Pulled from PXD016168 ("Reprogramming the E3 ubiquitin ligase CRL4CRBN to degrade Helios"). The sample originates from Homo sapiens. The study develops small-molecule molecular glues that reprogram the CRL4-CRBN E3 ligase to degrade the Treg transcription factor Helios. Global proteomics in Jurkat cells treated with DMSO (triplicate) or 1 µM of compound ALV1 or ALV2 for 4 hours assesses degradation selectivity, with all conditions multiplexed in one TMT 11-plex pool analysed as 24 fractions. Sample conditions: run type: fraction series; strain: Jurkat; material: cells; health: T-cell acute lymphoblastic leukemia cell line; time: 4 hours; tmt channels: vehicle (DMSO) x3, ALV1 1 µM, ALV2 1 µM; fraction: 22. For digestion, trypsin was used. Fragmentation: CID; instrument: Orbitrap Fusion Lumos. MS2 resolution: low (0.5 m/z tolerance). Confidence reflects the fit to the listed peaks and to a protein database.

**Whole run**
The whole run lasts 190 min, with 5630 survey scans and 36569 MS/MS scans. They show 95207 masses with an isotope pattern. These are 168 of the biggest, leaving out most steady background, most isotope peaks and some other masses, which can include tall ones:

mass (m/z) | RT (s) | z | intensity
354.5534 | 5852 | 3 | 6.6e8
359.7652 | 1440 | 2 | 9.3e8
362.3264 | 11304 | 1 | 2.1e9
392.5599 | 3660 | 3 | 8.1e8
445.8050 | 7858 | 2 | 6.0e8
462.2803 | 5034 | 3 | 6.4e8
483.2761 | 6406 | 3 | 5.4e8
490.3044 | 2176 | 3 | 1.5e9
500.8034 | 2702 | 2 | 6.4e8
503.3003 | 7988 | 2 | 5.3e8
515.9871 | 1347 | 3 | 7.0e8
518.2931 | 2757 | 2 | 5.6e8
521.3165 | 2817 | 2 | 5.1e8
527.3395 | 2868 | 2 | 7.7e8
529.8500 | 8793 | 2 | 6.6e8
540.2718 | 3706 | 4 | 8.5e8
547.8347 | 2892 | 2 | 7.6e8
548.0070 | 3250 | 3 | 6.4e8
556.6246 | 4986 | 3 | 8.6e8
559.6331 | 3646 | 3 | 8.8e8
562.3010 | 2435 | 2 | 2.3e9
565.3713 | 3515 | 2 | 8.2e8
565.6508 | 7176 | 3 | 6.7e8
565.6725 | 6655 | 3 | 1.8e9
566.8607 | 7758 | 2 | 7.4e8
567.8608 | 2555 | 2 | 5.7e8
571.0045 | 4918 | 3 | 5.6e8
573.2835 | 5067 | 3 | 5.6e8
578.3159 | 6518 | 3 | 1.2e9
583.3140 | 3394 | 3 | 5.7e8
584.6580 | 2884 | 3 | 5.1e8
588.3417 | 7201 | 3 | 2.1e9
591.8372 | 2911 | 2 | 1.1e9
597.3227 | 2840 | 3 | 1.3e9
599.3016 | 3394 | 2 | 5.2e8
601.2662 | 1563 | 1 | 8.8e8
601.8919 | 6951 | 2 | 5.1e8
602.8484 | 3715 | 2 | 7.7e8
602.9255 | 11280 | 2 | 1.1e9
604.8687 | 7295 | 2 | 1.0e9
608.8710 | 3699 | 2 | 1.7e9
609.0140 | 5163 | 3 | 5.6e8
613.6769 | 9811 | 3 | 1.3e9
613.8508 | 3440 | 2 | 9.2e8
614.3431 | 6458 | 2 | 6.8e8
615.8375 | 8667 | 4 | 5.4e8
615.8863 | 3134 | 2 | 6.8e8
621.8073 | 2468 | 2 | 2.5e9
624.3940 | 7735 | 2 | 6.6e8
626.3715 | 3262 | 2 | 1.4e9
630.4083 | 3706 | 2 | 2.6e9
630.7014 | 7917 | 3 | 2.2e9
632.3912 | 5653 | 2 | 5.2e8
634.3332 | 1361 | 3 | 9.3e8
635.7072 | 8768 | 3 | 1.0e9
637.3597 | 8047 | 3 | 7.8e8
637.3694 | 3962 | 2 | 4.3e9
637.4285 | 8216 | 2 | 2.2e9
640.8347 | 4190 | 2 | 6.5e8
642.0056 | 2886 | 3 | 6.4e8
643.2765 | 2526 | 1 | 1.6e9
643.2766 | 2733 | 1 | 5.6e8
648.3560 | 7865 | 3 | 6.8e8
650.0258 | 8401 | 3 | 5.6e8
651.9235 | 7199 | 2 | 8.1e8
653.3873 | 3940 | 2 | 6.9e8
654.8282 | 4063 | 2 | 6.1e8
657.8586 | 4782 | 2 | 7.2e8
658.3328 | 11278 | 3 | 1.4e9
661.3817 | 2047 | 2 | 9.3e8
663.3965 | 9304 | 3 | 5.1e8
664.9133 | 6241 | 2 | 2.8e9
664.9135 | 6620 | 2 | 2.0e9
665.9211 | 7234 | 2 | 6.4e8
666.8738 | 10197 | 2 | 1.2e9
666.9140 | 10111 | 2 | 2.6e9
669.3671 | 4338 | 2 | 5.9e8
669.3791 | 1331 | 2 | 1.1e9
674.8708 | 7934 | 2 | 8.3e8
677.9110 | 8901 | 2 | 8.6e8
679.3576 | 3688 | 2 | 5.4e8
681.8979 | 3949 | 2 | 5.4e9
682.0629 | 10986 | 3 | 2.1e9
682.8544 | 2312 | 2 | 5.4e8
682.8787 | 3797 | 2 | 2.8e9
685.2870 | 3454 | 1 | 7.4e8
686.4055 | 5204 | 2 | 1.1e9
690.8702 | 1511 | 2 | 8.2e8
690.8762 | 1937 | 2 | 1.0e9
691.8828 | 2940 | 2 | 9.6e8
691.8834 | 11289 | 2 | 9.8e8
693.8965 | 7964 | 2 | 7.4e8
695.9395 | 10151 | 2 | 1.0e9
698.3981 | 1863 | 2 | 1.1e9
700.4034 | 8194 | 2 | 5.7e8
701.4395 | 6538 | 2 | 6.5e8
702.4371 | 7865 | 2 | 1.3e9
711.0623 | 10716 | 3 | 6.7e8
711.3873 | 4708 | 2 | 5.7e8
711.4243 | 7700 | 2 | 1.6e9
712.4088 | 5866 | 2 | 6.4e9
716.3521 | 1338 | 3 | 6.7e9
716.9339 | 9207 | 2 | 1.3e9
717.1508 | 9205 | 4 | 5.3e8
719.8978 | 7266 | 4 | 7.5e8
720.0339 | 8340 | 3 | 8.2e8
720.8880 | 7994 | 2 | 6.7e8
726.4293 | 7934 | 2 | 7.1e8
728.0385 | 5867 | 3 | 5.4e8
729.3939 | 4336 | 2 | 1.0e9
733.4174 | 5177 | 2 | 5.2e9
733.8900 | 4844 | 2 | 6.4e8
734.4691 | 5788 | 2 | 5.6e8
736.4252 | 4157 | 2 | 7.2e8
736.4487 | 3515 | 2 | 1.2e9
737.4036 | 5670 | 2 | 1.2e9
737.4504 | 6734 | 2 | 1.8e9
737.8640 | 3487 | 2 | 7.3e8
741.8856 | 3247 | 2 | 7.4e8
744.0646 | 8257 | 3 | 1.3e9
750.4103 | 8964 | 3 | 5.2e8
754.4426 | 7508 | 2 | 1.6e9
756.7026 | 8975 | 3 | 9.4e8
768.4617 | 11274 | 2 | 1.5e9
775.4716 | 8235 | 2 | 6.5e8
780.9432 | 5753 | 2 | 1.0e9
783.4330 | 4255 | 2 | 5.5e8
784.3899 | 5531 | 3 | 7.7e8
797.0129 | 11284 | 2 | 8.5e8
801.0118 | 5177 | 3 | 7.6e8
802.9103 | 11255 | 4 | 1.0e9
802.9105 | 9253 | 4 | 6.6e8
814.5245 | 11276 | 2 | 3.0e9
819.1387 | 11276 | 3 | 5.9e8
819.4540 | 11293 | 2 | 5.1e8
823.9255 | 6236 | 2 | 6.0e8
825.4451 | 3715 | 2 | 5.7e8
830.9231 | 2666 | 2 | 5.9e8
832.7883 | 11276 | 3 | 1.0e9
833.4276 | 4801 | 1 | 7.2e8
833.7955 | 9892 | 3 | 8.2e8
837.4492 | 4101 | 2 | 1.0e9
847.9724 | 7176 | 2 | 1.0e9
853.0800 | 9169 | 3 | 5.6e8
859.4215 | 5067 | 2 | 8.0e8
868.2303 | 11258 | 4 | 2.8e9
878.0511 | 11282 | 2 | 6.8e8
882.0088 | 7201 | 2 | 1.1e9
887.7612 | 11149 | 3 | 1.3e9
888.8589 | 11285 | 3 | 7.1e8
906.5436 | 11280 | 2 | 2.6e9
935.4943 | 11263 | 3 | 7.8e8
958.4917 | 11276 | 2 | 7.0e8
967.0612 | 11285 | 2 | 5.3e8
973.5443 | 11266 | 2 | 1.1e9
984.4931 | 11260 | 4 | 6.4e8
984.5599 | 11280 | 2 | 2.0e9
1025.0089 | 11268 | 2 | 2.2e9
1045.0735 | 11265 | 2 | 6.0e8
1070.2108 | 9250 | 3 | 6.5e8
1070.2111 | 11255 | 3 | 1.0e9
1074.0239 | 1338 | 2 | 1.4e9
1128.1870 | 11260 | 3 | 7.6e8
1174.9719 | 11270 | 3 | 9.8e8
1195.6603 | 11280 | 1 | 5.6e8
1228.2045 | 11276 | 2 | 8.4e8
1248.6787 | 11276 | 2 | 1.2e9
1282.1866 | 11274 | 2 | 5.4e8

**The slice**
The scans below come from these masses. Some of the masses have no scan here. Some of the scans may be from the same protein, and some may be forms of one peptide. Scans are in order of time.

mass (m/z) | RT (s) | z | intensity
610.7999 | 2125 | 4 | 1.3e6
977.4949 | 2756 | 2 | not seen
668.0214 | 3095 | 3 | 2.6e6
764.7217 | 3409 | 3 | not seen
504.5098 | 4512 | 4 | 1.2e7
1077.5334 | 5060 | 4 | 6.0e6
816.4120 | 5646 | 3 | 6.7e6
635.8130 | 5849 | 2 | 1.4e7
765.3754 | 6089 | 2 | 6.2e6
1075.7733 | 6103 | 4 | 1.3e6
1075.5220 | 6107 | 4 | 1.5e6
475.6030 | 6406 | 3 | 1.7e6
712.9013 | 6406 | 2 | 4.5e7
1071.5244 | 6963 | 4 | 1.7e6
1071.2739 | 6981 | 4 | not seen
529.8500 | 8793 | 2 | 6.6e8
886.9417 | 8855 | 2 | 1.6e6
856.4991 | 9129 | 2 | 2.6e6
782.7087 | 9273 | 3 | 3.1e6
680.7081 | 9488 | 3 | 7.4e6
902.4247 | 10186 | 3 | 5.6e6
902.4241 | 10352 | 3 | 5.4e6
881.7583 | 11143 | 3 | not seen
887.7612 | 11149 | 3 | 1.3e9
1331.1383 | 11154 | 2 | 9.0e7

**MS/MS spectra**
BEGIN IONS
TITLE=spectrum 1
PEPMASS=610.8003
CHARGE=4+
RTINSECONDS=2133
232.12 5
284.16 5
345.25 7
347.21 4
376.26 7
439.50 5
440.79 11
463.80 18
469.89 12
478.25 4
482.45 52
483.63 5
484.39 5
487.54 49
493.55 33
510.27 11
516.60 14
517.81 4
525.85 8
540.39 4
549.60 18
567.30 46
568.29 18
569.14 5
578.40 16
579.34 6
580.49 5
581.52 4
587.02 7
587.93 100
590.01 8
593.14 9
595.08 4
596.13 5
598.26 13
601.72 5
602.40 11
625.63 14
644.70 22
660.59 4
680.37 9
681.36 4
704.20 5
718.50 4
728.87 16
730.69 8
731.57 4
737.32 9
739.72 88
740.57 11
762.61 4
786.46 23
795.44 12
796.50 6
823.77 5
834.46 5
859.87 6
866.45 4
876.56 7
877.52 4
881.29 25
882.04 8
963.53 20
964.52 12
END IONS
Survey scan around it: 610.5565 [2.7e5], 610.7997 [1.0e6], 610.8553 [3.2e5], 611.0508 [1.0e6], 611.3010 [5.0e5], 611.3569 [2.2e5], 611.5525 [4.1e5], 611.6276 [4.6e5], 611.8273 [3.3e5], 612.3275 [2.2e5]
Peak annotations: 232.12 [y2+ +GR] | 347.21 [y3+ +D] | 510.27 [y4+ +Y] | 567.30 [y5+ +G] | 680.37 [y6+ +L] | 795.44 [y7+ +D] | 866.45 [y8+ +A] | 963.53 [y9+ +P] | 482.45 [y9++] | 469.89 [b9+++] | 739.72 [b10++ +A] | 493.55 [b10+++] | 549.60 [b12+++ +PA] | 881.29 [b13++ +D] | 587.93 [b13+++] | 625.63 [b14+++ +L] | 644.70 [b15+++ +G] | 737.32 [b17+++ +YD] | 876.56 [b5-H2O+] | 730.69 [b10-H2O++] | 516.60 [b6++ or y14+++] | 568.29 [y5+ M+1] | 681.36 [y6+ M+1] | 796.50 [y7+ M+1] | 964.52 [y9+ M+1]
Sequences that fit:
  (tmt)-RPWPQHQC(cam)SAPADLGYDGR, confident
From: Protein phosphatase 1E (PPM1E, Q8WY54)

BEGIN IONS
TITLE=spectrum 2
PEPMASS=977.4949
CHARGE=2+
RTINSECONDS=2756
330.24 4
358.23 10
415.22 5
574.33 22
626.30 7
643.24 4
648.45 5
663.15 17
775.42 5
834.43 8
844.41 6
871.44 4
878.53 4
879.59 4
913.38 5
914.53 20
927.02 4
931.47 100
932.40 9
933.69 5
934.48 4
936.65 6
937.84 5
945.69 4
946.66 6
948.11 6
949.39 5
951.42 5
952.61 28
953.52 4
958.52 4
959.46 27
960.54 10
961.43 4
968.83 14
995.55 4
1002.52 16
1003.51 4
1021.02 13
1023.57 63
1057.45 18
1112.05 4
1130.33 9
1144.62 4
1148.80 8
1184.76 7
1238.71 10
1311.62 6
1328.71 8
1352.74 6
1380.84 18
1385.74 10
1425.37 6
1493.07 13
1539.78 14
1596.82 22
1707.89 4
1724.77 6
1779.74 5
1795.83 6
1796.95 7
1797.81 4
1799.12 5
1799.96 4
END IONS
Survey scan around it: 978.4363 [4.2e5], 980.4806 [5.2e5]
Peak annotations: 574.33 [y5+] | 834.43 [y7+ +PY] | 931.47 [y8+ +P] | 1002.52 [y9+ +A] | 1328.71 [y12+ +PTQ] | 1385.74 [y13+ +G] | 1539.78 [y15+ +PG] | 1596.82 [y16+ +G] | 358.23 [b1+ +(tmt)-Q] | 415.22 [b2+ +G] | 626.30 [b5+ +PGG] | 952.61 [b8+ +PTQ] | 1023.57 [b9+ +A] | 1380.84 [b12+ +PPY] | 913.38 [y8-H2O+] | 914.53 [y8-NH3+] | 1311.62 [y12-NH3+] | 330.24 [a1+] | 995.55 [a9+] | 1352.74 [a12+] | 968.83 [precursor-H2O++] | 932.40 [y8+ M+1] | 953.52 [b8+ M+1] | 1003.51 [y9+ M+1]
Sequences that fit:
  (tmt)-QGPGGPTQAPPYPGMNR, confident
From: AT-rich interactive domain-containing protein 1B (ARID1B, Q8NFD5)

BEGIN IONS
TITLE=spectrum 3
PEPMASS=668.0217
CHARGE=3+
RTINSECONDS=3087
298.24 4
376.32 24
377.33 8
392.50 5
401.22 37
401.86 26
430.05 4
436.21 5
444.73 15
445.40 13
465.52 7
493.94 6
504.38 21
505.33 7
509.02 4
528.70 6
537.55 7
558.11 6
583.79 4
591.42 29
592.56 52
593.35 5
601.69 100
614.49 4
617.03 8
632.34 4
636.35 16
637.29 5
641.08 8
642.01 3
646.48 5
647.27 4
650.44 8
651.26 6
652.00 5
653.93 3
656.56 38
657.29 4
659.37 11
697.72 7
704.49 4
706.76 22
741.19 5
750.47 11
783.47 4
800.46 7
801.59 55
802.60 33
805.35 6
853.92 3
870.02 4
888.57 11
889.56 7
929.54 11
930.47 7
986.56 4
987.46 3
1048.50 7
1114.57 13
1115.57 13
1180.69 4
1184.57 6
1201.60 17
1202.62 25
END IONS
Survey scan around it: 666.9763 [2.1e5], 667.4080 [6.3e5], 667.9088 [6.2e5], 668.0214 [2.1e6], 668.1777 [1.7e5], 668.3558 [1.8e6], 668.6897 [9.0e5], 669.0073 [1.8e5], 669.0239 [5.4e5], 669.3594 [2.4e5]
Peak annotations: 376.32 [y1+ +K(tmt)] | 504.38 [y2+ +Q] | 591.42 [y3+ +S] | 704.49 [y4+ +L] | 801.59 [y5+ +P] | 888.57 [y6+ +S] | 444.73 [y6++] | 509.02 [y7++ +Q] | 537.55 [y8++ +G] | 1202.62 [y9+ +E] | 614.49 [b4+] | 800.46 [b6+ +DA] | 929.54 [b7+ +E] | 986.56 [b8+ +G] | 493.94 [b8++] | 1114.57 [b9+ +Q] | 1201.60 [b10+ +S] | 706.76 [b12++ +PL] | 592.56 [b10-H2O++] | 601.69 [b10++ or y9++] | 377.33 [y1+ M+1] | 505.33 [y2+ M+1] | 802.60 [y5+ M+1] | 889.56 [y6+ M+1] | 930.47 [b7+ M+1]
Sequences that fit:
  (tmt)-PSAEDAEGQSPLSQK(tmt), confident
From: Nuclear receptor-binding factor 2 (NRBF2, Q96F24)

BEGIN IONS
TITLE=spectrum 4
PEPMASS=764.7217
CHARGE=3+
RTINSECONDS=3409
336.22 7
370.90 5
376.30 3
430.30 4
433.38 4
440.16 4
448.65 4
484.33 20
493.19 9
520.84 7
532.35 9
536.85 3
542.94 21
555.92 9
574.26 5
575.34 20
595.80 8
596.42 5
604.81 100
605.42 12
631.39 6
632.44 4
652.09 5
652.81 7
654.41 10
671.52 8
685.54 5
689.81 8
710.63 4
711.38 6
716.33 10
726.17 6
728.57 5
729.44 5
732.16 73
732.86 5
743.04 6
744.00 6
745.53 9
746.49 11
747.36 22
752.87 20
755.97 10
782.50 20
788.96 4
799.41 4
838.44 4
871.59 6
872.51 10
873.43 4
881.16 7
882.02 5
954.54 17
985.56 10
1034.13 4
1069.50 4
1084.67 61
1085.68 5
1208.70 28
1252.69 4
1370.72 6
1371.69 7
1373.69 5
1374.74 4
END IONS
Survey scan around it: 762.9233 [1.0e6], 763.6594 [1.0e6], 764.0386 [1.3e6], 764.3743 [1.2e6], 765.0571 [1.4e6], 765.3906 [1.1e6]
Peak annotations: 671.52 [y4+] | 838.44 [y5+ +S(ph)] | 520.84 [y7++ +SD] | 1208.70 [y9+ +PA] | 604.81 [y9++] | 654.41 [y10++ +V] | 689.81 [y11++ +A] | 788.96 [y13++ +PT] | 881.16 [y15++ +PS] | 532.35 [b3+ +(tmt)-SSQ] | 716.33 [b5+ +PS] | 985.56 [b8+ +PTA] | 1084.67 [b9+ +V] | 542.94 [b9++] | 1252.69 [b11+ +PA] | 370.90 [y5-H3PO4++] | 555.92 [y9-H3PO4++] | 595.80 [y9-H2O++] | 732.16 [precursor-H3PO4+++] | 1085.68 [b9+ M+1]
Sequences that fit:
  (tmt)-SSQPSPTAVPASDS(ph)PPTK(tmt), fairly confident
From: MAP7 domain-containing protein 1 (MAP7D1, Q3KQU3)

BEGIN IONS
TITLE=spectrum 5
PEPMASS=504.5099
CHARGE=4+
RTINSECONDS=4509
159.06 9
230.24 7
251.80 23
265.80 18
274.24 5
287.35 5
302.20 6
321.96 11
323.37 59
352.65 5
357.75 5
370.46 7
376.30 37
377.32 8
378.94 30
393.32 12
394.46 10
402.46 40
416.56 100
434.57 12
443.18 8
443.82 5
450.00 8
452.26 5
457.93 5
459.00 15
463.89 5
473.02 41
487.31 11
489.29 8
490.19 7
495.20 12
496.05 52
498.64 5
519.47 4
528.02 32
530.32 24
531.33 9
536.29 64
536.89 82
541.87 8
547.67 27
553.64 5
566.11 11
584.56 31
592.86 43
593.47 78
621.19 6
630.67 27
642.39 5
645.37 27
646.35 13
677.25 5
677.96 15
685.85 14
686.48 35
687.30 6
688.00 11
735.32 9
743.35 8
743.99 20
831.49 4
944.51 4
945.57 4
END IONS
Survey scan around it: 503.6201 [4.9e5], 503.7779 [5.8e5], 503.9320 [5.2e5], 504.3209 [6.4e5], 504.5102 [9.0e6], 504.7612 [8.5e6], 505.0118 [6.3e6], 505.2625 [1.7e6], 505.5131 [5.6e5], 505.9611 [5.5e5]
Peak annotations: 376.30 [y1+ +K(tmt)] | 642.39 [y3+ +HE] | 321.96 [y3++] | 378.94 [y4++ +N] | 443.18 [y5++ +E] | 536.29 [y6++ +W] | 592.86 [y7++ +L] | 685.85 [y8++ +W] | 743.35 [y9++ +D] | 496.05 [y9+++] | 393.32 [b1+ +(tmt)-Y] | 530.32 [b2+ +H] | 265.80 [b2++] | 645.37 [b3+ +D] | 323.37 [b3++] | 831.49 [b4+ +W] | 416.56 [b4++] | 944.51 [b5+ +L] | 473.02 [b5++] | 566.11 [b6++ +W] | 630.67 [b7++ +E] | 547.67 [b10+++ +NHE] | 487.31 [y2-H2O+] | 463.89 [b5-H2O++] | 159.06 [imm. W] | 377.32 [y1+ M+1] | 531.33 [b2+ M+1] | 646.35 [b3+ M+1]
Sequences that fit:
  (tmt)-YHDWLWENHEK(tmt), confident
From: Methyl-CpG-binding domain protein 4 (MBD4, O95243)

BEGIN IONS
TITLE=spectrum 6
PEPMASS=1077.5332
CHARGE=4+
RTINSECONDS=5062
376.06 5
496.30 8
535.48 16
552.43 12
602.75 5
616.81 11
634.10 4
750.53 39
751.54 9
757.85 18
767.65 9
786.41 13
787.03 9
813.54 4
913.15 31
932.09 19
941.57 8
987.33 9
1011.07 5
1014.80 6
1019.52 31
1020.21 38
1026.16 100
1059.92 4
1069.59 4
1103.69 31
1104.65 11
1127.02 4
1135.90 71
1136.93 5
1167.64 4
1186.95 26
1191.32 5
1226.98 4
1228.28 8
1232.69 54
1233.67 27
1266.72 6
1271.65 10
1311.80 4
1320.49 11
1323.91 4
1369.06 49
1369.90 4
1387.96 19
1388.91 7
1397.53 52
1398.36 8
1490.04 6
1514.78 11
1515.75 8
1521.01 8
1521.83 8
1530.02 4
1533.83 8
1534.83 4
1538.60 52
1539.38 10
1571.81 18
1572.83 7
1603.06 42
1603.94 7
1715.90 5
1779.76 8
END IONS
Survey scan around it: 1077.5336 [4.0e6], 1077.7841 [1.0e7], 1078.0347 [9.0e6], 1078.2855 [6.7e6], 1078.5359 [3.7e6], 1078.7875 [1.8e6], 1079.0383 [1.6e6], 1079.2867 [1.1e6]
Peak annotations: 750.53 [y4+] | 376.06 [y4++] | 1103.69 [y7+ +PQQ] | 552.43 [y7++] | 1266.72 [y8+ +Y] | 634.10 [y8++] | 1533.83 [y11+ +PGL] | 767.65 [y11++] | 1135.90 [y18++] | 1228.28 [y20++ +GQ] | 1320.49 [y22++ +PS] | 1369.06 [y23++ +P] | 913.15 [y23+++] | 1397.53 [y24++ +G] | 932.09 [y24+++] | 1490.04 [y26++ +GQ] | 1538.60 [y27++ +P] | 1026.16 [y27+++] | 496.30 [b2+ +(tmt)-HE] | 813.54 [b5+ +PYG] | 941.57 [b6+ +Q] | 1069.59 [b7+ +Q] | 535.48 [b7++] | 1232.69 [b8+ +Y] | 616.81 [b8++] | 1514.78 [b11+ +PGQ] | 1571.81 [b12+ +G] | 786.41 [b12++] | 1019.52 [b17++] | 1323.91 [b23++] | 1387.96 [b24++ +Q] | 1603.06 [b28++] | 1186.95 [b31+++ +PQQ] | 757.85 [b11++ or y18+++] | 1271.65 [y21++ or y33+++] | 751.54 [y4+ M+1] | 1104.65 [y7+ M+1] | 1233.67 [b8+ M+1] | 1515.75 [b11+ M+1] | 1534.83 [y11+ M+1] | 1572.83 [b12+ M+1]
Sequences that fit:
  (tmt)-HEPYGQQYPGQGPPSGQPPYGGHQPGLYPQQPNYK(tmt), confident
From: AT-rich interactive domain-containing protein 1B (ARID1B, Q8NFD5)

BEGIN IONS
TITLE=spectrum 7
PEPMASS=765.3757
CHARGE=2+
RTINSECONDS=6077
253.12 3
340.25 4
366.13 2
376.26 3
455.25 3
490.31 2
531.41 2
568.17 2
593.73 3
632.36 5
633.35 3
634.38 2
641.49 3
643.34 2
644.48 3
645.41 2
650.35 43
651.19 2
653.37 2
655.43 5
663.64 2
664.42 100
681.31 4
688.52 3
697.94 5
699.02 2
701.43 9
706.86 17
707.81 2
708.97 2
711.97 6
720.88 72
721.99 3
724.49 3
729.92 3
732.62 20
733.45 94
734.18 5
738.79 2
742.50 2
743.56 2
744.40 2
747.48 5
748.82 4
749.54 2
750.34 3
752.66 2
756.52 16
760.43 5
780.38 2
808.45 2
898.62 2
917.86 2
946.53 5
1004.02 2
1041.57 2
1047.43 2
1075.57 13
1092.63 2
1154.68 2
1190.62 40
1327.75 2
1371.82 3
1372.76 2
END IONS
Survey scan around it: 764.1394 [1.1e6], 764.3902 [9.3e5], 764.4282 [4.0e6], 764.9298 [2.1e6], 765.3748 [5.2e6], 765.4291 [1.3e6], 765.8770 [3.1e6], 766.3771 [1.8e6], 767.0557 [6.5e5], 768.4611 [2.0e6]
Peak annotations: 340.25 [y3+ +HLA] | 455.25 [y4+ +D] | 531.41 [b3+ +(tmt)-SLT] | 645.41 [b4+ +N] | 760.43 [b5+ +D] | 946.53 [b6+ +W] | 1075.57 [b7+ +E] | 1190.62 [b8+ +D] | 1327.75 [b9+ +H] | 664.42 [b9++] | 720.88 [b10++ +L] | 742.50 [b5-H2O+] | 756.52 [precursor-H2O++]
Sequences that fit:
  (tmt)-SLTNDWEDHLA, confident
From: Heat shock protein HSP 90-beta (HSP90AB1, P08238) (or a close relative)

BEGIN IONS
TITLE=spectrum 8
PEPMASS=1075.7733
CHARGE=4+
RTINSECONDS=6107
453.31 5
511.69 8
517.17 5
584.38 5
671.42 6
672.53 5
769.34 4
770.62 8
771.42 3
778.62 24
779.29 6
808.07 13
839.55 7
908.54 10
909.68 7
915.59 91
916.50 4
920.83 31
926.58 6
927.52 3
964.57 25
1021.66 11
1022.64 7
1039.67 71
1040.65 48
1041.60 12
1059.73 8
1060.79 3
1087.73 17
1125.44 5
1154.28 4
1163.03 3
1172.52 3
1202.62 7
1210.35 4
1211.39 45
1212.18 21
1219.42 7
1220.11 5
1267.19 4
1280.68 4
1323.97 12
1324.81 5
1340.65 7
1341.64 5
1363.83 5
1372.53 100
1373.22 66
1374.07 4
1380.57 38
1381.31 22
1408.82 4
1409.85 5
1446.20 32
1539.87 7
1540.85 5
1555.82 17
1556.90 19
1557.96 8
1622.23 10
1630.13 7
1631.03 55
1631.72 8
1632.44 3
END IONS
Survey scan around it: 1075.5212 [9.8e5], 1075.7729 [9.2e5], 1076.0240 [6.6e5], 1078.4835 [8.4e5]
Peak annotations: 1340.65 [y12+] | 1211.39 [y23++] | 808.07 [y23+++] | 1372.53 [y26++ +PPQ] | 915.59 [y26+++] | 964.57 [y27+++ +M(ox)] | 584.38 [b4+] | 671.42 [b5+ +S] | 839.55 [b7+ +PA] | 926.58 [b8+ +S] | 1039.67 [b9+ +I] | 1408.82 [b13+] | 1555.82 [b14+ +M(ox)] | 778.62 [b14++] | 453.31 [b3-H2O+] | 908.54 [b8-H2O+] | 1021.66 [b9-H2O+] | 1323.97 [y25++ or b25++] | 909.68 [b8-H2O+ M+1] | 927.52 [b8+ M+1] | 1022.64 [b9-H2O+ M+1] | 1040.65 [b9+ M+1] | 1341.64 [y12+ M+1] | 1556.90 [b14+ M+1]
Sequences that fit:
  (tmt)-SGPISPASIPGSQM(ox)PPQPPGSQSESSSHPALSQSPMPQER picked at isotope +2, leaning
  (tmt)-SGPISPASIPGSQM(ox)PPQPPGSQ(deam)SESSSHPALSQSPMPQER picked at isotope +1, doubtful
The extra dalton could be deamidation or an isotope peak.
From: AT-rich interactive domain-containing protein 1B (ARID1B, Q8NFD5), if the peptide is right

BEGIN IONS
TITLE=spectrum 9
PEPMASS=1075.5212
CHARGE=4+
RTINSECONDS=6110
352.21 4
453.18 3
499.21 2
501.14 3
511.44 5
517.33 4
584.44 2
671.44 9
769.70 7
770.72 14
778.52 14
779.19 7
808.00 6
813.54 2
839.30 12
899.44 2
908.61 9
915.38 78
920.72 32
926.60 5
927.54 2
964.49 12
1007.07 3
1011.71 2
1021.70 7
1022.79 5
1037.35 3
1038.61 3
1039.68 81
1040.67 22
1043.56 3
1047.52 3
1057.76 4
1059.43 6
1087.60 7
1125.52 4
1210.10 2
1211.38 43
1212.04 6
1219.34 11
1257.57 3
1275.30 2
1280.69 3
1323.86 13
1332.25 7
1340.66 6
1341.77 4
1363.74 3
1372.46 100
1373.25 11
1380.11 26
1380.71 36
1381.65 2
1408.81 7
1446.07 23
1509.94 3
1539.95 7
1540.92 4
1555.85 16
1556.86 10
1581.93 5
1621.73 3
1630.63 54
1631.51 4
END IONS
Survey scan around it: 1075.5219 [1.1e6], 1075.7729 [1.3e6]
Peak annotations: 1059.43 [y9+] | 1340.66 [y12+ +PAL] | 1211.38 [y23++] | 1275.30 [y24++ +Q] | 1323.86 [y25++ +P] | 1372.46 [y26++ +P] | 915.38 [y26+++] | 1446.07 [y27++ +M(ox)] | 964.49 [y27+++] | 1509.94 [y28++ +Q] | 1581.93 [y30++ +GS] | 1630.63 [y31++ +P] | 584.44 [b4+] | 671.44 [b5+ +S] | 926.60 [b8+ +PAS] | 1039.68 [b9+ +I] | 1408.81 [b13+] | 1555.85 [b14+ +M(ox)] | 778.52 [b14++] | 908.61 [b8-H2O+] | 1021.70 [b9-H2O+] | 927.54 [b8+ M+1] | 1022.79 [b9-H2O+ M+1] | 1040.67 [b9+ M+1] | 1341.77 [y12+ M+1] | 1556.86 [b14+ M+1]
Sequences that fit:
  (tmt)-SGPISPASIPGSQM(ox)PPQPPGSQSESSSHPALSQSPMPQER picked at isotope +1, tentative
  (tmt)-SGPISPASIPGSQM(ox)PPQPPGSQ(deam)SESSSHPALSQSPMPQER, doubtful
  (tmt)-SGPISPASIPGSQM(ox)PPQ(deam)PPGSQSESSSHPALSQSPMPQER, doubtful
The extra dalton could be deamidation or an isotope peak.
From: AT-rich interactive domain-containing protein 1B (ARID1B, Q8NFD5)

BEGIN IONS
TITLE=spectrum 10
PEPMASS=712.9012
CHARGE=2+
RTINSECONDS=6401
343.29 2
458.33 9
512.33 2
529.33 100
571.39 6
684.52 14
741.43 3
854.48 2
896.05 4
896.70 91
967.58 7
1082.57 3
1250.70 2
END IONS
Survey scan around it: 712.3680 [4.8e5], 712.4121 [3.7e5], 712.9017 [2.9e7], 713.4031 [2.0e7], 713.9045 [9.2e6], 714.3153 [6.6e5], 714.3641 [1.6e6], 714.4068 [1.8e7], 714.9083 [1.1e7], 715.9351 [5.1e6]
Peak annotations: 529.33 [y4+] | 741.43 [y6+ +PN(deam)] | 854.48 [y7+ +I] | 967.58 [y8+ +I] | 1082.57 [y9+ +D] | 343.29 [b1+ +(tmt)-I] | 458.33 [b2+ +D] | 571.39 [b3+ +I] | 684.52 [b4+ +I] | 896.70 [b6+ +PN(deam)] | 1250.70 [b9+ +PQE] | 512.33 [y4-NH3+]
Sequences that fit:
  (tmt)-IDIIPN(deam)PQER, confident
From: Heat shock protein HSP 90-beta (HSP90AB1, P08238) (or a close relative)

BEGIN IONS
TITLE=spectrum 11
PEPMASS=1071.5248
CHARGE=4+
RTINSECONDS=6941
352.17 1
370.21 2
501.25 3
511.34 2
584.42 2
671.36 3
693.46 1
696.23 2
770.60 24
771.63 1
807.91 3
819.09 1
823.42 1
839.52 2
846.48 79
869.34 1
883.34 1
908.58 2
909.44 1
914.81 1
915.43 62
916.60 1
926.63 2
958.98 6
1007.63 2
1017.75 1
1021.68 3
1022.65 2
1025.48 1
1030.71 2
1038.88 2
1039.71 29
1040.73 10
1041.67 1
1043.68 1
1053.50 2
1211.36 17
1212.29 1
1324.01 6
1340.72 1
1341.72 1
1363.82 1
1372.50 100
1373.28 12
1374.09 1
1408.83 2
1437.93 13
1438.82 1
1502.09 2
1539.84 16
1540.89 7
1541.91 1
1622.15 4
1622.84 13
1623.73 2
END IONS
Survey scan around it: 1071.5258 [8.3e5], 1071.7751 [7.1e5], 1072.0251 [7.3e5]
Peak annotations: 1211.36 [y23++] | 807.91 [y23+++] | 1324.01 [y25++ +PQ] | 1372.50 [y26++ +P] | 915.43 [y26+++] | 1437.93 [y27++ +M] | 958.98 [y27+++] | 1622.15 [y31++] | 671.36 [b5+] | 1039.71 [b9+] | 1408.83 [b13+] | 1539.84 [b14+ +M] | 770.60 [b14++] | 511.34 [y4-H2O+] | 1021.68 [b9-H2O+] | 1022.65 [b9-H2O+ M+1] | 1040.73 [b9+ M+1] | 1540.89 [b14+ M+1]
Sequences that fit:
  (tmt)-SGPISPASIPGSQMPPQPPGSQSESSSHPALSQSPMPQER picked at isotope +1, fairly confident
From: AT-rich interactive domain-containing protein 1B (ARID1B, Q8NFD5)

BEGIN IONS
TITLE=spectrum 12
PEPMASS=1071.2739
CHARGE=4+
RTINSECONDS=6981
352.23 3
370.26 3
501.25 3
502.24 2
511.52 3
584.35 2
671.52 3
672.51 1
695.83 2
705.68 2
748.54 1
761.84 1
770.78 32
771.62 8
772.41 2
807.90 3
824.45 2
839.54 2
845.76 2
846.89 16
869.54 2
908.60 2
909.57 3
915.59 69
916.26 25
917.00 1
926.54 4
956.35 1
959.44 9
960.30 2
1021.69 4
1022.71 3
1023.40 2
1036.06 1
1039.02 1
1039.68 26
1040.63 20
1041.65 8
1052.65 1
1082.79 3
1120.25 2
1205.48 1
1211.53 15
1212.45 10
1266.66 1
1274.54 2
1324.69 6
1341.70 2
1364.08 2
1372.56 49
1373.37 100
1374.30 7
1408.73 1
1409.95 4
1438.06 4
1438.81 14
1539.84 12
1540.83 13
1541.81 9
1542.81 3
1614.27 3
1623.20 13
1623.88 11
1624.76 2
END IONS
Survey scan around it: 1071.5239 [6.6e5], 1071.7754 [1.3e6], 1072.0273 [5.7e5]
Peak annotations: 1211.53 [y23++] | 807.90 [y23+++] | 1372.56 [y26++ +PPQ] | 915.59 [y26+++] | 1438.06 [y27++ +M] | 584.35 [b4+] | 671.52 [b5+ +S] | 926.54 [b8+ +PAS] | 1039.68 [b9+ +I] | 1539.84 [b14+] | 770.78 [b14++] | 908.60 [b8-H2O+] | 1021.69 [b9-H2O+] | 672.51 [b5+ M+1] | 1022.71 [b9-H2O+ M+1] | 1040.63 [b9+ M+1] | 1540.83 [b14+ M+1]
Sequences that fit:
  (tmt)-SGPISPASIPGSQMPPQPPGSQSESSSHPALSQSPMPQER, fairly confident
From: AT-rich interactive domain-containing protein 1B (ARID1B, Q8NFD5)

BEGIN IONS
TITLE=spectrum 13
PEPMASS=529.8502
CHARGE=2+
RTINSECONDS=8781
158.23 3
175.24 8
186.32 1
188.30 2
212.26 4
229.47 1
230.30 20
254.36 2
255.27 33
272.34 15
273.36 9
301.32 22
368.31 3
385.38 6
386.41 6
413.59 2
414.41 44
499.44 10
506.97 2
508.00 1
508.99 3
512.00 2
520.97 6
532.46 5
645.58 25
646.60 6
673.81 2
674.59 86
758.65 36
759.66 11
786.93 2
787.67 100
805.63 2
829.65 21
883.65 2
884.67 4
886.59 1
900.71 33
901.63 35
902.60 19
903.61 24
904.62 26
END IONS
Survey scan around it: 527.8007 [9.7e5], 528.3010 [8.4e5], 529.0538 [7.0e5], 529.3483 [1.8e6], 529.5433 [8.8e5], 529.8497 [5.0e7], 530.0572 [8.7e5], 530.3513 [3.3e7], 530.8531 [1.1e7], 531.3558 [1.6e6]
Peak annotations: 175.24 [y1+ +R] | 272.34 [y2+ +P] | 385.38 [y3+ +I] | 532.46 [y4+ +F] | 645.58 [y5+ +L] | 758.65 [y6+ +L] | 301.32 [b1+ +(tmt)-A] | 414.41 [b2+ +L] | 674.59 [b4+ +LF] | 787.67 [b5+ +I] | 884.67 [b6+ +P] | 158.23 [y1-NH3+] | 254.36 [y2-H2O+] | 255.27 [y2-NH3+] | 368.31 [y3-NH3+] | 386.41 [a2+] | 499.44 [a3+] | 520.97 [precursor-H2O++] | 759.66 [y6+ M+1]
Sequences that fit:
  (tmt)-ALLFIPR, leaning
From: Heat shock protein HSP 90-beta (HSP90AB1, P08238) (or a close relative), if the peptide is right

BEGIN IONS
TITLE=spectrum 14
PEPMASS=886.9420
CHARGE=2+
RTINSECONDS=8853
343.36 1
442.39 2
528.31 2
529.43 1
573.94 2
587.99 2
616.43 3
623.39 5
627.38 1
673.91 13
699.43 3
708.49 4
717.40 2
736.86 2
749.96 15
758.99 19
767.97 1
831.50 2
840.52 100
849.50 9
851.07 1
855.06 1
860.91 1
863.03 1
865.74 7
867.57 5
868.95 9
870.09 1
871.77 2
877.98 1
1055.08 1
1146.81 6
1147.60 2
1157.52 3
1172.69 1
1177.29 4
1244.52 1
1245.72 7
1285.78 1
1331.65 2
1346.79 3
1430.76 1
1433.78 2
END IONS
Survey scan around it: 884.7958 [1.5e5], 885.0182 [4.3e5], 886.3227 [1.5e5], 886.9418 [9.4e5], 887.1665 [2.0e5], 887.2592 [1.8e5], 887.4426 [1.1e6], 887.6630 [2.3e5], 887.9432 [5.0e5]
Peak annotations: 528.31 [y5+] | 627.38 [y6+ +V] | 1157.52 [y10+] | 1331.65 [y12+ +SS] | 343.36 [b1+ +(tmt)-L] | 442.39 [b2+ +V] | 616.43 [b4+ +SS] | 1146.81 [b8+] | 1245.72 [b9+ +V] | 1346.79 [b10+ +T] | 1433.78 [b11+ +S]
Sequences that fit:
  (tmt)-LVSSPC(cam)C(cam)IVTSTYG, fairly confident
From: Heat shock protein HSP 90-beta (HSP90AB1, P08238) (or a close relative)

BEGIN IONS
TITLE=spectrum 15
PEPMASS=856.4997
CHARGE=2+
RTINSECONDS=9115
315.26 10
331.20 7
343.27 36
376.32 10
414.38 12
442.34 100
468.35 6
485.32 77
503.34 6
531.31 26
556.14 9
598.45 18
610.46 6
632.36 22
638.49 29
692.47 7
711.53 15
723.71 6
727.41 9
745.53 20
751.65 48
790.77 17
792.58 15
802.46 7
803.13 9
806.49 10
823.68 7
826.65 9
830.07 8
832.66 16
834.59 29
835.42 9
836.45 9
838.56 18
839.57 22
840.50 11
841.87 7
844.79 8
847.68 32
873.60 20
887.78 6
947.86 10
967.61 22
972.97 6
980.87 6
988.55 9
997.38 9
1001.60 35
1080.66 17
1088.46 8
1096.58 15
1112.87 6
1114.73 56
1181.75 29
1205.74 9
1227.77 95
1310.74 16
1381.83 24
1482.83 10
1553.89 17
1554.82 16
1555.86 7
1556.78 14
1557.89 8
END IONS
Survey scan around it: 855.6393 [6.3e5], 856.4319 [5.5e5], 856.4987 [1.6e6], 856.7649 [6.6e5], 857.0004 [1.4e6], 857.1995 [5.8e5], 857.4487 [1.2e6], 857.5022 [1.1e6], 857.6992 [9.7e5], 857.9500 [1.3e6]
Peak annotations: 485.32 [y5+] | 598.45 [y6+ +L] | 711.53 [y7+ +L] | 839.57 [y8+ +Q] | 967.61 [y9+ +Q] | 1080.66 [y10+ +L] | 1181.75 [y11+ +T] | 1310.74 [y12+ +E] | 531.31 [b3+ +(tmt)-TAE] | 632.36 [b4+ +T] | 745.53 [b5+ +L] | 873.60 [b6+ +Q] | 1001.60 [b7+ +Q] | 1114.73 [b8+ +L] | 1227.77 [b9+ +L] | 468.35 [y5-NH3+] | 727.41 [b5-H2O+] | 1096.58 [b8-H2O+] | 503.34 [a3+] | 1381.83 [y13+ or b11+] | 847.68 [precursor-H2O++] | 840.50 [y8+ M+1]
Sequences that fit:
  (tmt)-TAETLQQLLPGVGR, confident
From: Adenine DNA glycosylase (MUTYH, Q9UIF7)

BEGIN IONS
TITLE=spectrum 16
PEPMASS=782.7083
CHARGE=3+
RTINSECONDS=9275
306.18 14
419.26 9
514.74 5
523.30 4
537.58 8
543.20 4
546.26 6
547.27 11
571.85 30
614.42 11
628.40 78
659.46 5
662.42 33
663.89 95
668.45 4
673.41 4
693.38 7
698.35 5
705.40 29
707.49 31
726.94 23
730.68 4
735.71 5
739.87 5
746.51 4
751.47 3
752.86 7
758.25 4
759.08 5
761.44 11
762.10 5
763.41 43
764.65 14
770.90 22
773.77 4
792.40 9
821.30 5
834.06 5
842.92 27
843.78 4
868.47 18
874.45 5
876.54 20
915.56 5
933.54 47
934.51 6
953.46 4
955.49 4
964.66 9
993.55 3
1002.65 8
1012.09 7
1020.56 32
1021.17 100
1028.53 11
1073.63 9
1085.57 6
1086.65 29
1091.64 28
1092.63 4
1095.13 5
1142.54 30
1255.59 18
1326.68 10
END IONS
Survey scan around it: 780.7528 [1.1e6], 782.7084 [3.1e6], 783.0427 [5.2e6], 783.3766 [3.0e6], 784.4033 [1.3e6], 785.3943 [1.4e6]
Peak annotations: 306.18 [y2+ +MR] | 419.26 [y3+ +L] | 547.27 [y4+ +Q] | 662.42 [y5+ +D] | 763.41 [y6+ +T] | 876.54 [y7+ +L] | 933.54 [y8+ +G] | 1020.56 [y9+ +S] | 1091.64 [y10+ +A] | 546.26 [y10++] | 739.87 [y14++] | 705.40 [b4+] | 868.47 [b5+ +Y] | 1028.53 [b6+ +C(cam)] | 1085.57 [b7+ +G] | 1142.54 [b8+ +G] | 571.85 [b8++] | 1255.59 [b9+ +I] | 628.40 [b9++] | 1326.68 [b10+ +A] | 663.89 [b10++] | 707.49 [b11++ +S] | 792.40 [b13++ +GL] | 842.92 [b14++ +T] | 964.66 [b16++ +DQ] | 1021.17 [b17++ +L] | 1086.65 [b18++ +M] | 915.56 [y8-H2O+] | 1073.63 [y10-H2O+] | 698.35 [b11-H2O++] | 726.94 [b12-H2O++] | 834.06 [b14-H2O++] | 955.49 [b16-H2O++] | 1012.09 [b17-H2O++] | 934.51 [y8+ M+1] | 1092.63 [y10+ M+1]
Sequences that fit:
  (tmt)-N(deam)C(cam)TVYC(cam)GGIASGLTDQLMR, confident
From: Nucleolysin TIAR (TIAL1, Q01085)

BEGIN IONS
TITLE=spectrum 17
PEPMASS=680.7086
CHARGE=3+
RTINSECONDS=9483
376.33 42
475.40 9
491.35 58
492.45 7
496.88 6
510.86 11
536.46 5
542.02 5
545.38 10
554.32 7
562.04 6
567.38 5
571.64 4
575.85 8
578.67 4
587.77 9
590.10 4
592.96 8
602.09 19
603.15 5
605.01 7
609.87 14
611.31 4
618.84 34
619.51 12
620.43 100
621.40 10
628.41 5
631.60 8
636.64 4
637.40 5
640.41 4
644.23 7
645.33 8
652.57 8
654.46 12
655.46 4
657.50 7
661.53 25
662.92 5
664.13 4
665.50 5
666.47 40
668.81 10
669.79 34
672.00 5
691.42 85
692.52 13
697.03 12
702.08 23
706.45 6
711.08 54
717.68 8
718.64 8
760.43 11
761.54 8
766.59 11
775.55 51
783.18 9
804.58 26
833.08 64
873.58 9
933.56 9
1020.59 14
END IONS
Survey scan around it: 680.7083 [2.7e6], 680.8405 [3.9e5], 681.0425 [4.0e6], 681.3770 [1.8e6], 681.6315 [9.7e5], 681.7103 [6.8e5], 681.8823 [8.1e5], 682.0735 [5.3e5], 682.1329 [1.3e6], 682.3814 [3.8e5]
Peak annotations: 376.33 [y1+ +K(tmt)] | 491.35 [y2+ +D] | 620.43 [y3+ +E] | 691.42 [y4+ +A] | 804.58 [y5+ +L] | 933.56 [y6+ +E] | 760.43 [b4+] | 873.58 [b5+ +L] | 554.32 [b7++ +FS] | 618.84 [b8++ +E] | 711.08 [b10++ +LA] | 775.55 [b11++ +E] | 833.08 [b12++ +D] | 545.38 [b7-H2O++] | 609.87 [b8-H2O++] | 666.47 [b9-H2O++] | 702.08 [b10-H2O++] | 766.59 [b11-H2O++] | 510.86 [y7++ or b6++] | 1020.59 [y7+ or b6+] | 492.45 [y2+ M+1] | 621.40 [y3+ M+1] | 692.52 [y4+ M+1]
Sequences that fit:
  K(tmt)C(cam)LELFSELAEDK(tmt), fairly confident
  (tmt)-KC(cam)LELFSELAEDK(tmt), doubtful
The fragments leave the site open.
From: Heat shock protein HSP 90-beta (HSP90AB1, P08238)

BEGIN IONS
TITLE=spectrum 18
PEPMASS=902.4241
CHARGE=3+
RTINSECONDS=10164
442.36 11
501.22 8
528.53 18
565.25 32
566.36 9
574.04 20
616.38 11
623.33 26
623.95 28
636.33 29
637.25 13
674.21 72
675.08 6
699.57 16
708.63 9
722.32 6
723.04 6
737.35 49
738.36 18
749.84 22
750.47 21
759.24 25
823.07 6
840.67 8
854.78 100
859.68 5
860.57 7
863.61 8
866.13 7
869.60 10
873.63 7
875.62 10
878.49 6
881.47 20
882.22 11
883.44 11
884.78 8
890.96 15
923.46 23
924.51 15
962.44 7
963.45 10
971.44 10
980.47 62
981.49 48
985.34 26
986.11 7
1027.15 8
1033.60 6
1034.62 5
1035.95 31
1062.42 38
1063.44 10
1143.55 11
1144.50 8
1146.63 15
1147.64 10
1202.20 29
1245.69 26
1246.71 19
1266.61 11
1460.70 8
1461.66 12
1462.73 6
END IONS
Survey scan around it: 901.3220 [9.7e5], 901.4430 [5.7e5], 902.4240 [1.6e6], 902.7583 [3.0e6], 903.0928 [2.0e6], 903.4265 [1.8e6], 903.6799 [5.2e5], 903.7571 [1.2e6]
Compared with scan 14, this peptide measures about 932.38 Da heavier. Recurring here: scan 14's b2+, b4+, b8+ and b9+. Moved by the same mass: scan 14's y5+ to 1460.70 (y12+ here).
Peak annotations: 565.25 [y4+] | 636.33 [y5+ +A] | 737.35 [y6+ +T] | 923.46 [y7+ +W] | 980.47 [y8+ +G] | 1143.55 [y9+ +Y] | 1460.70 [y12+ +TS(fo)T] | 442.36 [b2+ +(tmt)-LV] | 616.38 [b4+ +SS] | 873.63 [b6+ +PC(cam)] | 1033.60 [b7+ +C(cam)] | 1146.63 [b8+ +I] | 1245.69 [b9+ +V] | 674.21 [b10++ +T] | 1461.66 [b11+ +S(fo)] | 863.61 [b13++ +TY] | 985.34 [b15++ +GW] | 1035.95 [b16++ +T] | 962.44 [y8-H2O+] | 963.45 [y8-NH3+] | 854.78 [b13-H2O++] | 566.36 [y4+ M+1] | 637.25 [y5+ M+1] | 738.36 [y6+ M+1] | 924.51 [y7+ M+1] | 981.49 [y8+ M+1] | 1144.50 [y9+ M+1] | 1147.64 [b8+ M+1] | 1246.71 [b9+ M+1] | 1462.73 [b11+ M+1]
Sequences that fit:
  (tmt)-LVSSPC(cam)C(cam)IVTS(fo)TYGWTANM(ox)ER, tentative
  (tmt)-LVSSPC(cam)C(cam)IVTST(fo)YGWTANM(ox)ER, doubtful
  (tmt)-LVSSPC(cam)C(cam)IVT(fo)STYGWTANM(ox)ER, doubtful
The fragments leave the site open.
From: Heat shock protein HSP 90-beta (HSP90AB1, P08238)

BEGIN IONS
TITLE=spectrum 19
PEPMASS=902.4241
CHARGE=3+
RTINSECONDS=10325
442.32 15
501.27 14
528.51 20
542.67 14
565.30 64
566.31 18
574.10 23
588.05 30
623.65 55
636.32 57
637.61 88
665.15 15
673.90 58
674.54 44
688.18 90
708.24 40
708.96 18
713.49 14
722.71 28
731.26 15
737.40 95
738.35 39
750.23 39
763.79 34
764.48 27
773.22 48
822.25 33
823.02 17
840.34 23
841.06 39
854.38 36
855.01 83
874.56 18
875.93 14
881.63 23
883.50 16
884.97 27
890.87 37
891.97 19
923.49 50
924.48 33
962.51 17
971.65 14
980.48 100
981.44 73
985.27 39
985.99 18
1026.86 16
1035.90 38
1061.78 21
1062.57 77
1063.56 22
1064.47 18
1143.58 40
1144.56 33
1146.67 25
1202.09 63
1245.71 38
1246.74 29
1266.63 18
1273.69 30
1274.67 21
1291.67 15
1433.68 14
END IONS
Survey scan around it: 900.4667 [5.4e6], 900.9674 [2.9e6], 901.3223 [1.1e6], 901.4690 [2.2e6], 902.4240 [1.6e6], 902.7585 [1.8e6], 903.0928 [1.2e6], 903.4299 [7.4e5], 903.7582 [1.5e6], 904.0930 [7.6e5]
Peak annotations: nothing assigned
Sequences that fit: no peptide assigned

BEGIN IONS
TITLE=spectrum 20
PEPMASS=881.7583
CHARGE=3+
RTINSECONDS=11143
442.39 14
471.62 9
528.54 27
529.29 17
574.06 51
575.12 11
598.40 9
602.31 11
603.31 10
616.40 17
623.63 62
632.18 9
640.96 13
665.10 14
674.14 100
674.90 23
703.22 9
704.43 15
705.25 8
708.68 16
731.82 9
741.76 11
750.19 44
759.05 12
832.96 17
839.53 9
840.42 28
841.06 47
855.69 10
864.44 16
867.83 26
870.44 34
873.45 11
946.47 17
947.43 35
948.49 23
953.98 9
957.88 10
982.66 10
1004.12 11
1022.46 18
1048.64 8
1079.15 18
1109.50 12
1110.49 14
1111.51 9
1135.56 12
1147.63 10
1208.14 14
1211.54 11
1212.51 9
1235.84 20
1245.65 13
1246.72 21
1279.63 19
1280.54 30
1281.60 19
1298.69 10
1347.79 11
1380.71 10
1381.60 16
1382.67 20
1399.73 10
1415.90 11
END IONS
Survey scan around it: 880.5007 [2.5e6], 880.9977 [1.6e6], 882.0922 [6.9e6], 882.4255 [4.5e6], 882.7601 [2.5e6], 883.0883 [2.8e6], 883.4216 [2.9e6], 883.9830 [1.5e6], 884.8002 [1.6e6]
Peak annotations: 442.39 [b2+ +(tmt)-LV] | 529.29 [b3+ +S] | 616.40 [b4+ +S] | 873.45 [b6+ +PC(cam)] | 574.06 [b8++ +C(cam)I] | 1245.65 [b9+ +V] | 623.63 [b9++] | 674.14 [b10++ +T] | 1415.90 [b11+ +S(-h2o)] | 708.68 [b11++] | 759.05 [b12++ +T] | 840.42 [b13++ +Y] | 602.31 [y5-H2O+] | 946.47 [y8-H2O+] | 947.43 [y8-NH3+] | 1109.50 [y9-H2O+] | 1110.49 [y9-NH3+] | 598.40 [b4-H2O+] | 750.19 [b12-H2O++] | 948.49 [y8-NH3+ M+1] | 1111.51 [y9-NH3+ M+1]
Sequences that fit:
  (tmt)-LVSSPC(cam)C(cam)IVTS(-h2o)TYGWTANMER, doubtful
  (tmt)-LVSSPC(cam)C(cam)IVT(-h2o)STYGWTANMER, doubtful
The fragments leave the site open.
From: Heat shock protein HSP 90-beta (HSP90AB1, P08238), if the peptide is right

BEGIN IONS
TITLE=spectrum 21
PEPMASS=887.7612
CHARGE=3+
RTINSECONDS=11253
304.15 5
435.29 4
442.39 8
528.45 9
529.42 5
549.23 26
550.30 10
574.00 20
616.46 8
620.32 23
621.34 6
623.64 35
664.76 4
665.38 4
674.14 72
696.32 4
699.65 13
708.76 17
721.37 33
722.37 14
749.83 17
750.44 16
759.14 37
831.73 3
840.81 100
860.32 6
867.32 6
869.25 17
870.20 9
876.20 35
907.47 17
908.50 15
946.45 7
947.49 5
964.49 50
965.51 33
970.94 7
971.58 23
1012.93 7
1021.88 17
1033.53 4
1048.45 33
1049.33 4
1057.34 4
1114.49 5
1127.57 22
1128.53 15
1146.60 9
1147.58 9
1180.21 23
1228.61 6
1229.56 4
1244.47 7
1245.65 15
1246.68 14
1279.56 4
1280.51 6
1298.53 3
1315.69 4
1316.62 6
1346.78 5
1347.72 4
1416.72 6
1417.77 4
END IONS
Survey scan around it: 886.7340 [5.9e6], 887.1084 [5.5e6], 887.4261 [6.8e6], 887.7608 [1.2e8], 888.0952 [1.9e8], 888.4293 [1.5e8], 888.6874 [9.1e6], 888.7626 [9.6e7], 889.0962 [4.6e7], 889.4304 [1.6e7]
Against scan 14, this peptide measures about 888.39 Da heavier. Recurring here: scan 14's b2+, b4+, b8+, b9+ and b10+. Shifted by that mass: that scan's y5+ to 1416.72 (y12+ here).
Peak annotations: 304.15 [y2+ +ER] | 435.29 [y3+ +M] | 549.23 [y4+ +N] | 620.32 [y5+ +A] | 721.37 [y6+ +T] | 907.47 [y7+ +W] | 964.49 [y8+ +G] | 1127.57 [y9+ +Y] | 1228.61 [y10+ +T] | 1315.69 [y11+ +S] | 1416.72 [y12+ +T] | 708.76 [y12++] | 442.39 [b2+ +(tmt)-LV] | 529.42 [b3+ +S] | 616.46 [b4+ +S] | 1033.53 [b7+ +PC(cam)C(cam)] | 1146.60 [b8+ +I] | 574.00 [b8++] | 1245.65 [b9+ +V] | 623.64 [b9++] | 1346.78 [b10+ +T] | 674.14 [b10++] | 970.94 [b15++] | 1021.88 [b16++ +T] | 946.45 [y8-H2O+] | 759.14 [b12-H2O++] | 869.25 [b14-H2O++] | 749.83 [y13-NH3++ or y13-H2O++] | 550.30 [y4+ M+1] | 621.34 [y5+ M+1] | 722.37 [y6+ M+1] | 965.51 [y8+ M+1] | 1128.53 [y9+ M+1] | 1229.56 [y10+ M+1] | 1246.68 [b9+ M+1] | 1347.72 [b10+ M+1] | 1417.77 [y12+ M+1]
Sequences that fit:
  (tmt)-LVSSPC(cam)C(cam)IVTSTYGWTANMER, confident
From: Heat shock protein HSP 90-beta (HSP90AB1, P08238)

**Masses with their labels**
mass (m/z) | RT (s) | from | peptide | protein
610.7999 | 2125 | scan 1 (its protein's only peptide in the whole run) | (tmt)-RPWPQHQC(cam)SAPADLGYDGR | PPM1E (rests on one peptide)
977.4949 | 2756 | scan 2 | (tmt)-QGPGGPTQAPPYPGMNR | ARID1B
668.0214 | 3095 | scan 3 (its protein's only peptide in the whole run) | (tmt)-PSAEDAEGQSPLSQK(tmt) | NRBF2 (rests on one peptide)
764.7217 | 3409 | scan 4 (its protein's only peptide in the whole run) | (tmt)-SSQPSPTAVPASDS(ph)PPTK(tmt) | MAP7D1 (rests on one peptide)
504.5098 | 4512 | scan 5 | (tmt)-YHDWLWENHEK(tmt) | MBD4
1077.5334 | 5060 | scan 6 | (tmt)-HEPYGQQYPGQGPPSGQPPYGGHQPGLYPQQPNYK(tmt) | ARID1B
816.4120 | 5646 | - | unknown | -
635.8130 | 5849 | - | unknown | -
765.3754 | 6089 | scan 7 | (tmt)-SLTNDWEDHLA | HSP90AB1 (or a close relative)
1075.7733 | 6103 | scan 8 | (tmt)-SGPISPASIPGSQM(ox)PPQPPGSQSESSSHPALSQSPMPQER picked at isotope +2 (uncertain) | ARID1B, if the peptide is right
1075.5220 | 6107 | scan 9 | (tmt)-SGPISPASIPGSQM(ox)PPQPPGSQSESSSHPALSQSPMPQER picked at isotope +1 (uncertain) | ARID1B
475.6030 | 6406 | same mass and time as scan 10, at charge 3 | (tmt)-IDIIPN(deam)PQER | HSP90AB1 (or a close relative)
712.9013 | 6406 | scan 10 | (tmt)-IDIIPN(deam)PQER | HSP90AB1 (or a close relative)
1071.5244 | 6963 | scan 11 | (tmt)-SGPISPASIPGSQMPPQPPGSQSESSSHPALSQSPMPQER picked at isotope +1 | ARID1B
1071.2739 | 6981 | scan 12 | (tmt)-SGPISPASIPGSQMPPQPPGSQSESSSHPALSQSPMPQER | ARID1B
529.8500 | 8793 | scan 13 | (tmt)-ALLFIPR (uncertain) | HSP90AB1 (or a close relative), if the peptide is right
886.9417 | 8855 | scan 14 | (tmt)-LVSSPC(cam)C(cam)IVTSTYG | HSP90AB1 (or a close relative)
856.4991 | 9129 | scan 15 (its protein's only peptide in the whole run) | (tmt)-TAETLQQLLPGVGR | MUTYH (rests on one peptide)
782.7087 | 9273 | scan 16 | (tmt)-N(deam)C(cam)TVYC(cam)GGIASGLTDQLMR | TIAL1
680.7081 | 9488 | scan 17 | K(tmt)C(cam)LELFSELAEDK(tmt) (site uncertain) | HSP90AB1
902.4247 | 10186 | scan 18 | (tmt)-LVSSPC(cam)C(cam)IVTS(fo)TYGWTANM(ox)ER (site uncertain) | HSP90AB1
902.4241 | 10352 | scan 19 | unknown | -
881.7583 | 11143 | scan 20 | (tmt)-LVSSPC(cam)C(cam)IVTS(-h2o)TYGWTANMER (only a guess) | HSP90AB1, if the peptide is right
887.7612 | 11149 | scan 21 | (tmt)-LVSSPC(cam)C(cam)IVTSTYGWTANMER | HSP90AB1
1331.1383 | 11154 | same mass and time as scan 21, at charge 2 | (tmt)-LVSSPC(cam)C(cam)IVTSTYGWTANMER | HSP90AB1

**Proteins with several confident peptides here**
- Scans 2, 6, 9, 11 and 12: 3 peptides of AT-rich interactive domain-containing protein 1B (ARID1B, Q8NFD5). These scans cover residues 821-860, 1409-1443 and 1549-1565 of its 2319 residues. Scan 8 may belong here too.
- Scans 7, 10, 14, 17, 18 and 21: 5 peptides of Heat shock protein HSP 90-beta (HSP90AB1, P08238). These scans cover residues 73-82, 307-317, 411-423 and 584-604 of its 724 residues. 3 of the peptides could also come from a close relative. Scans 13 and 20 may belong here too.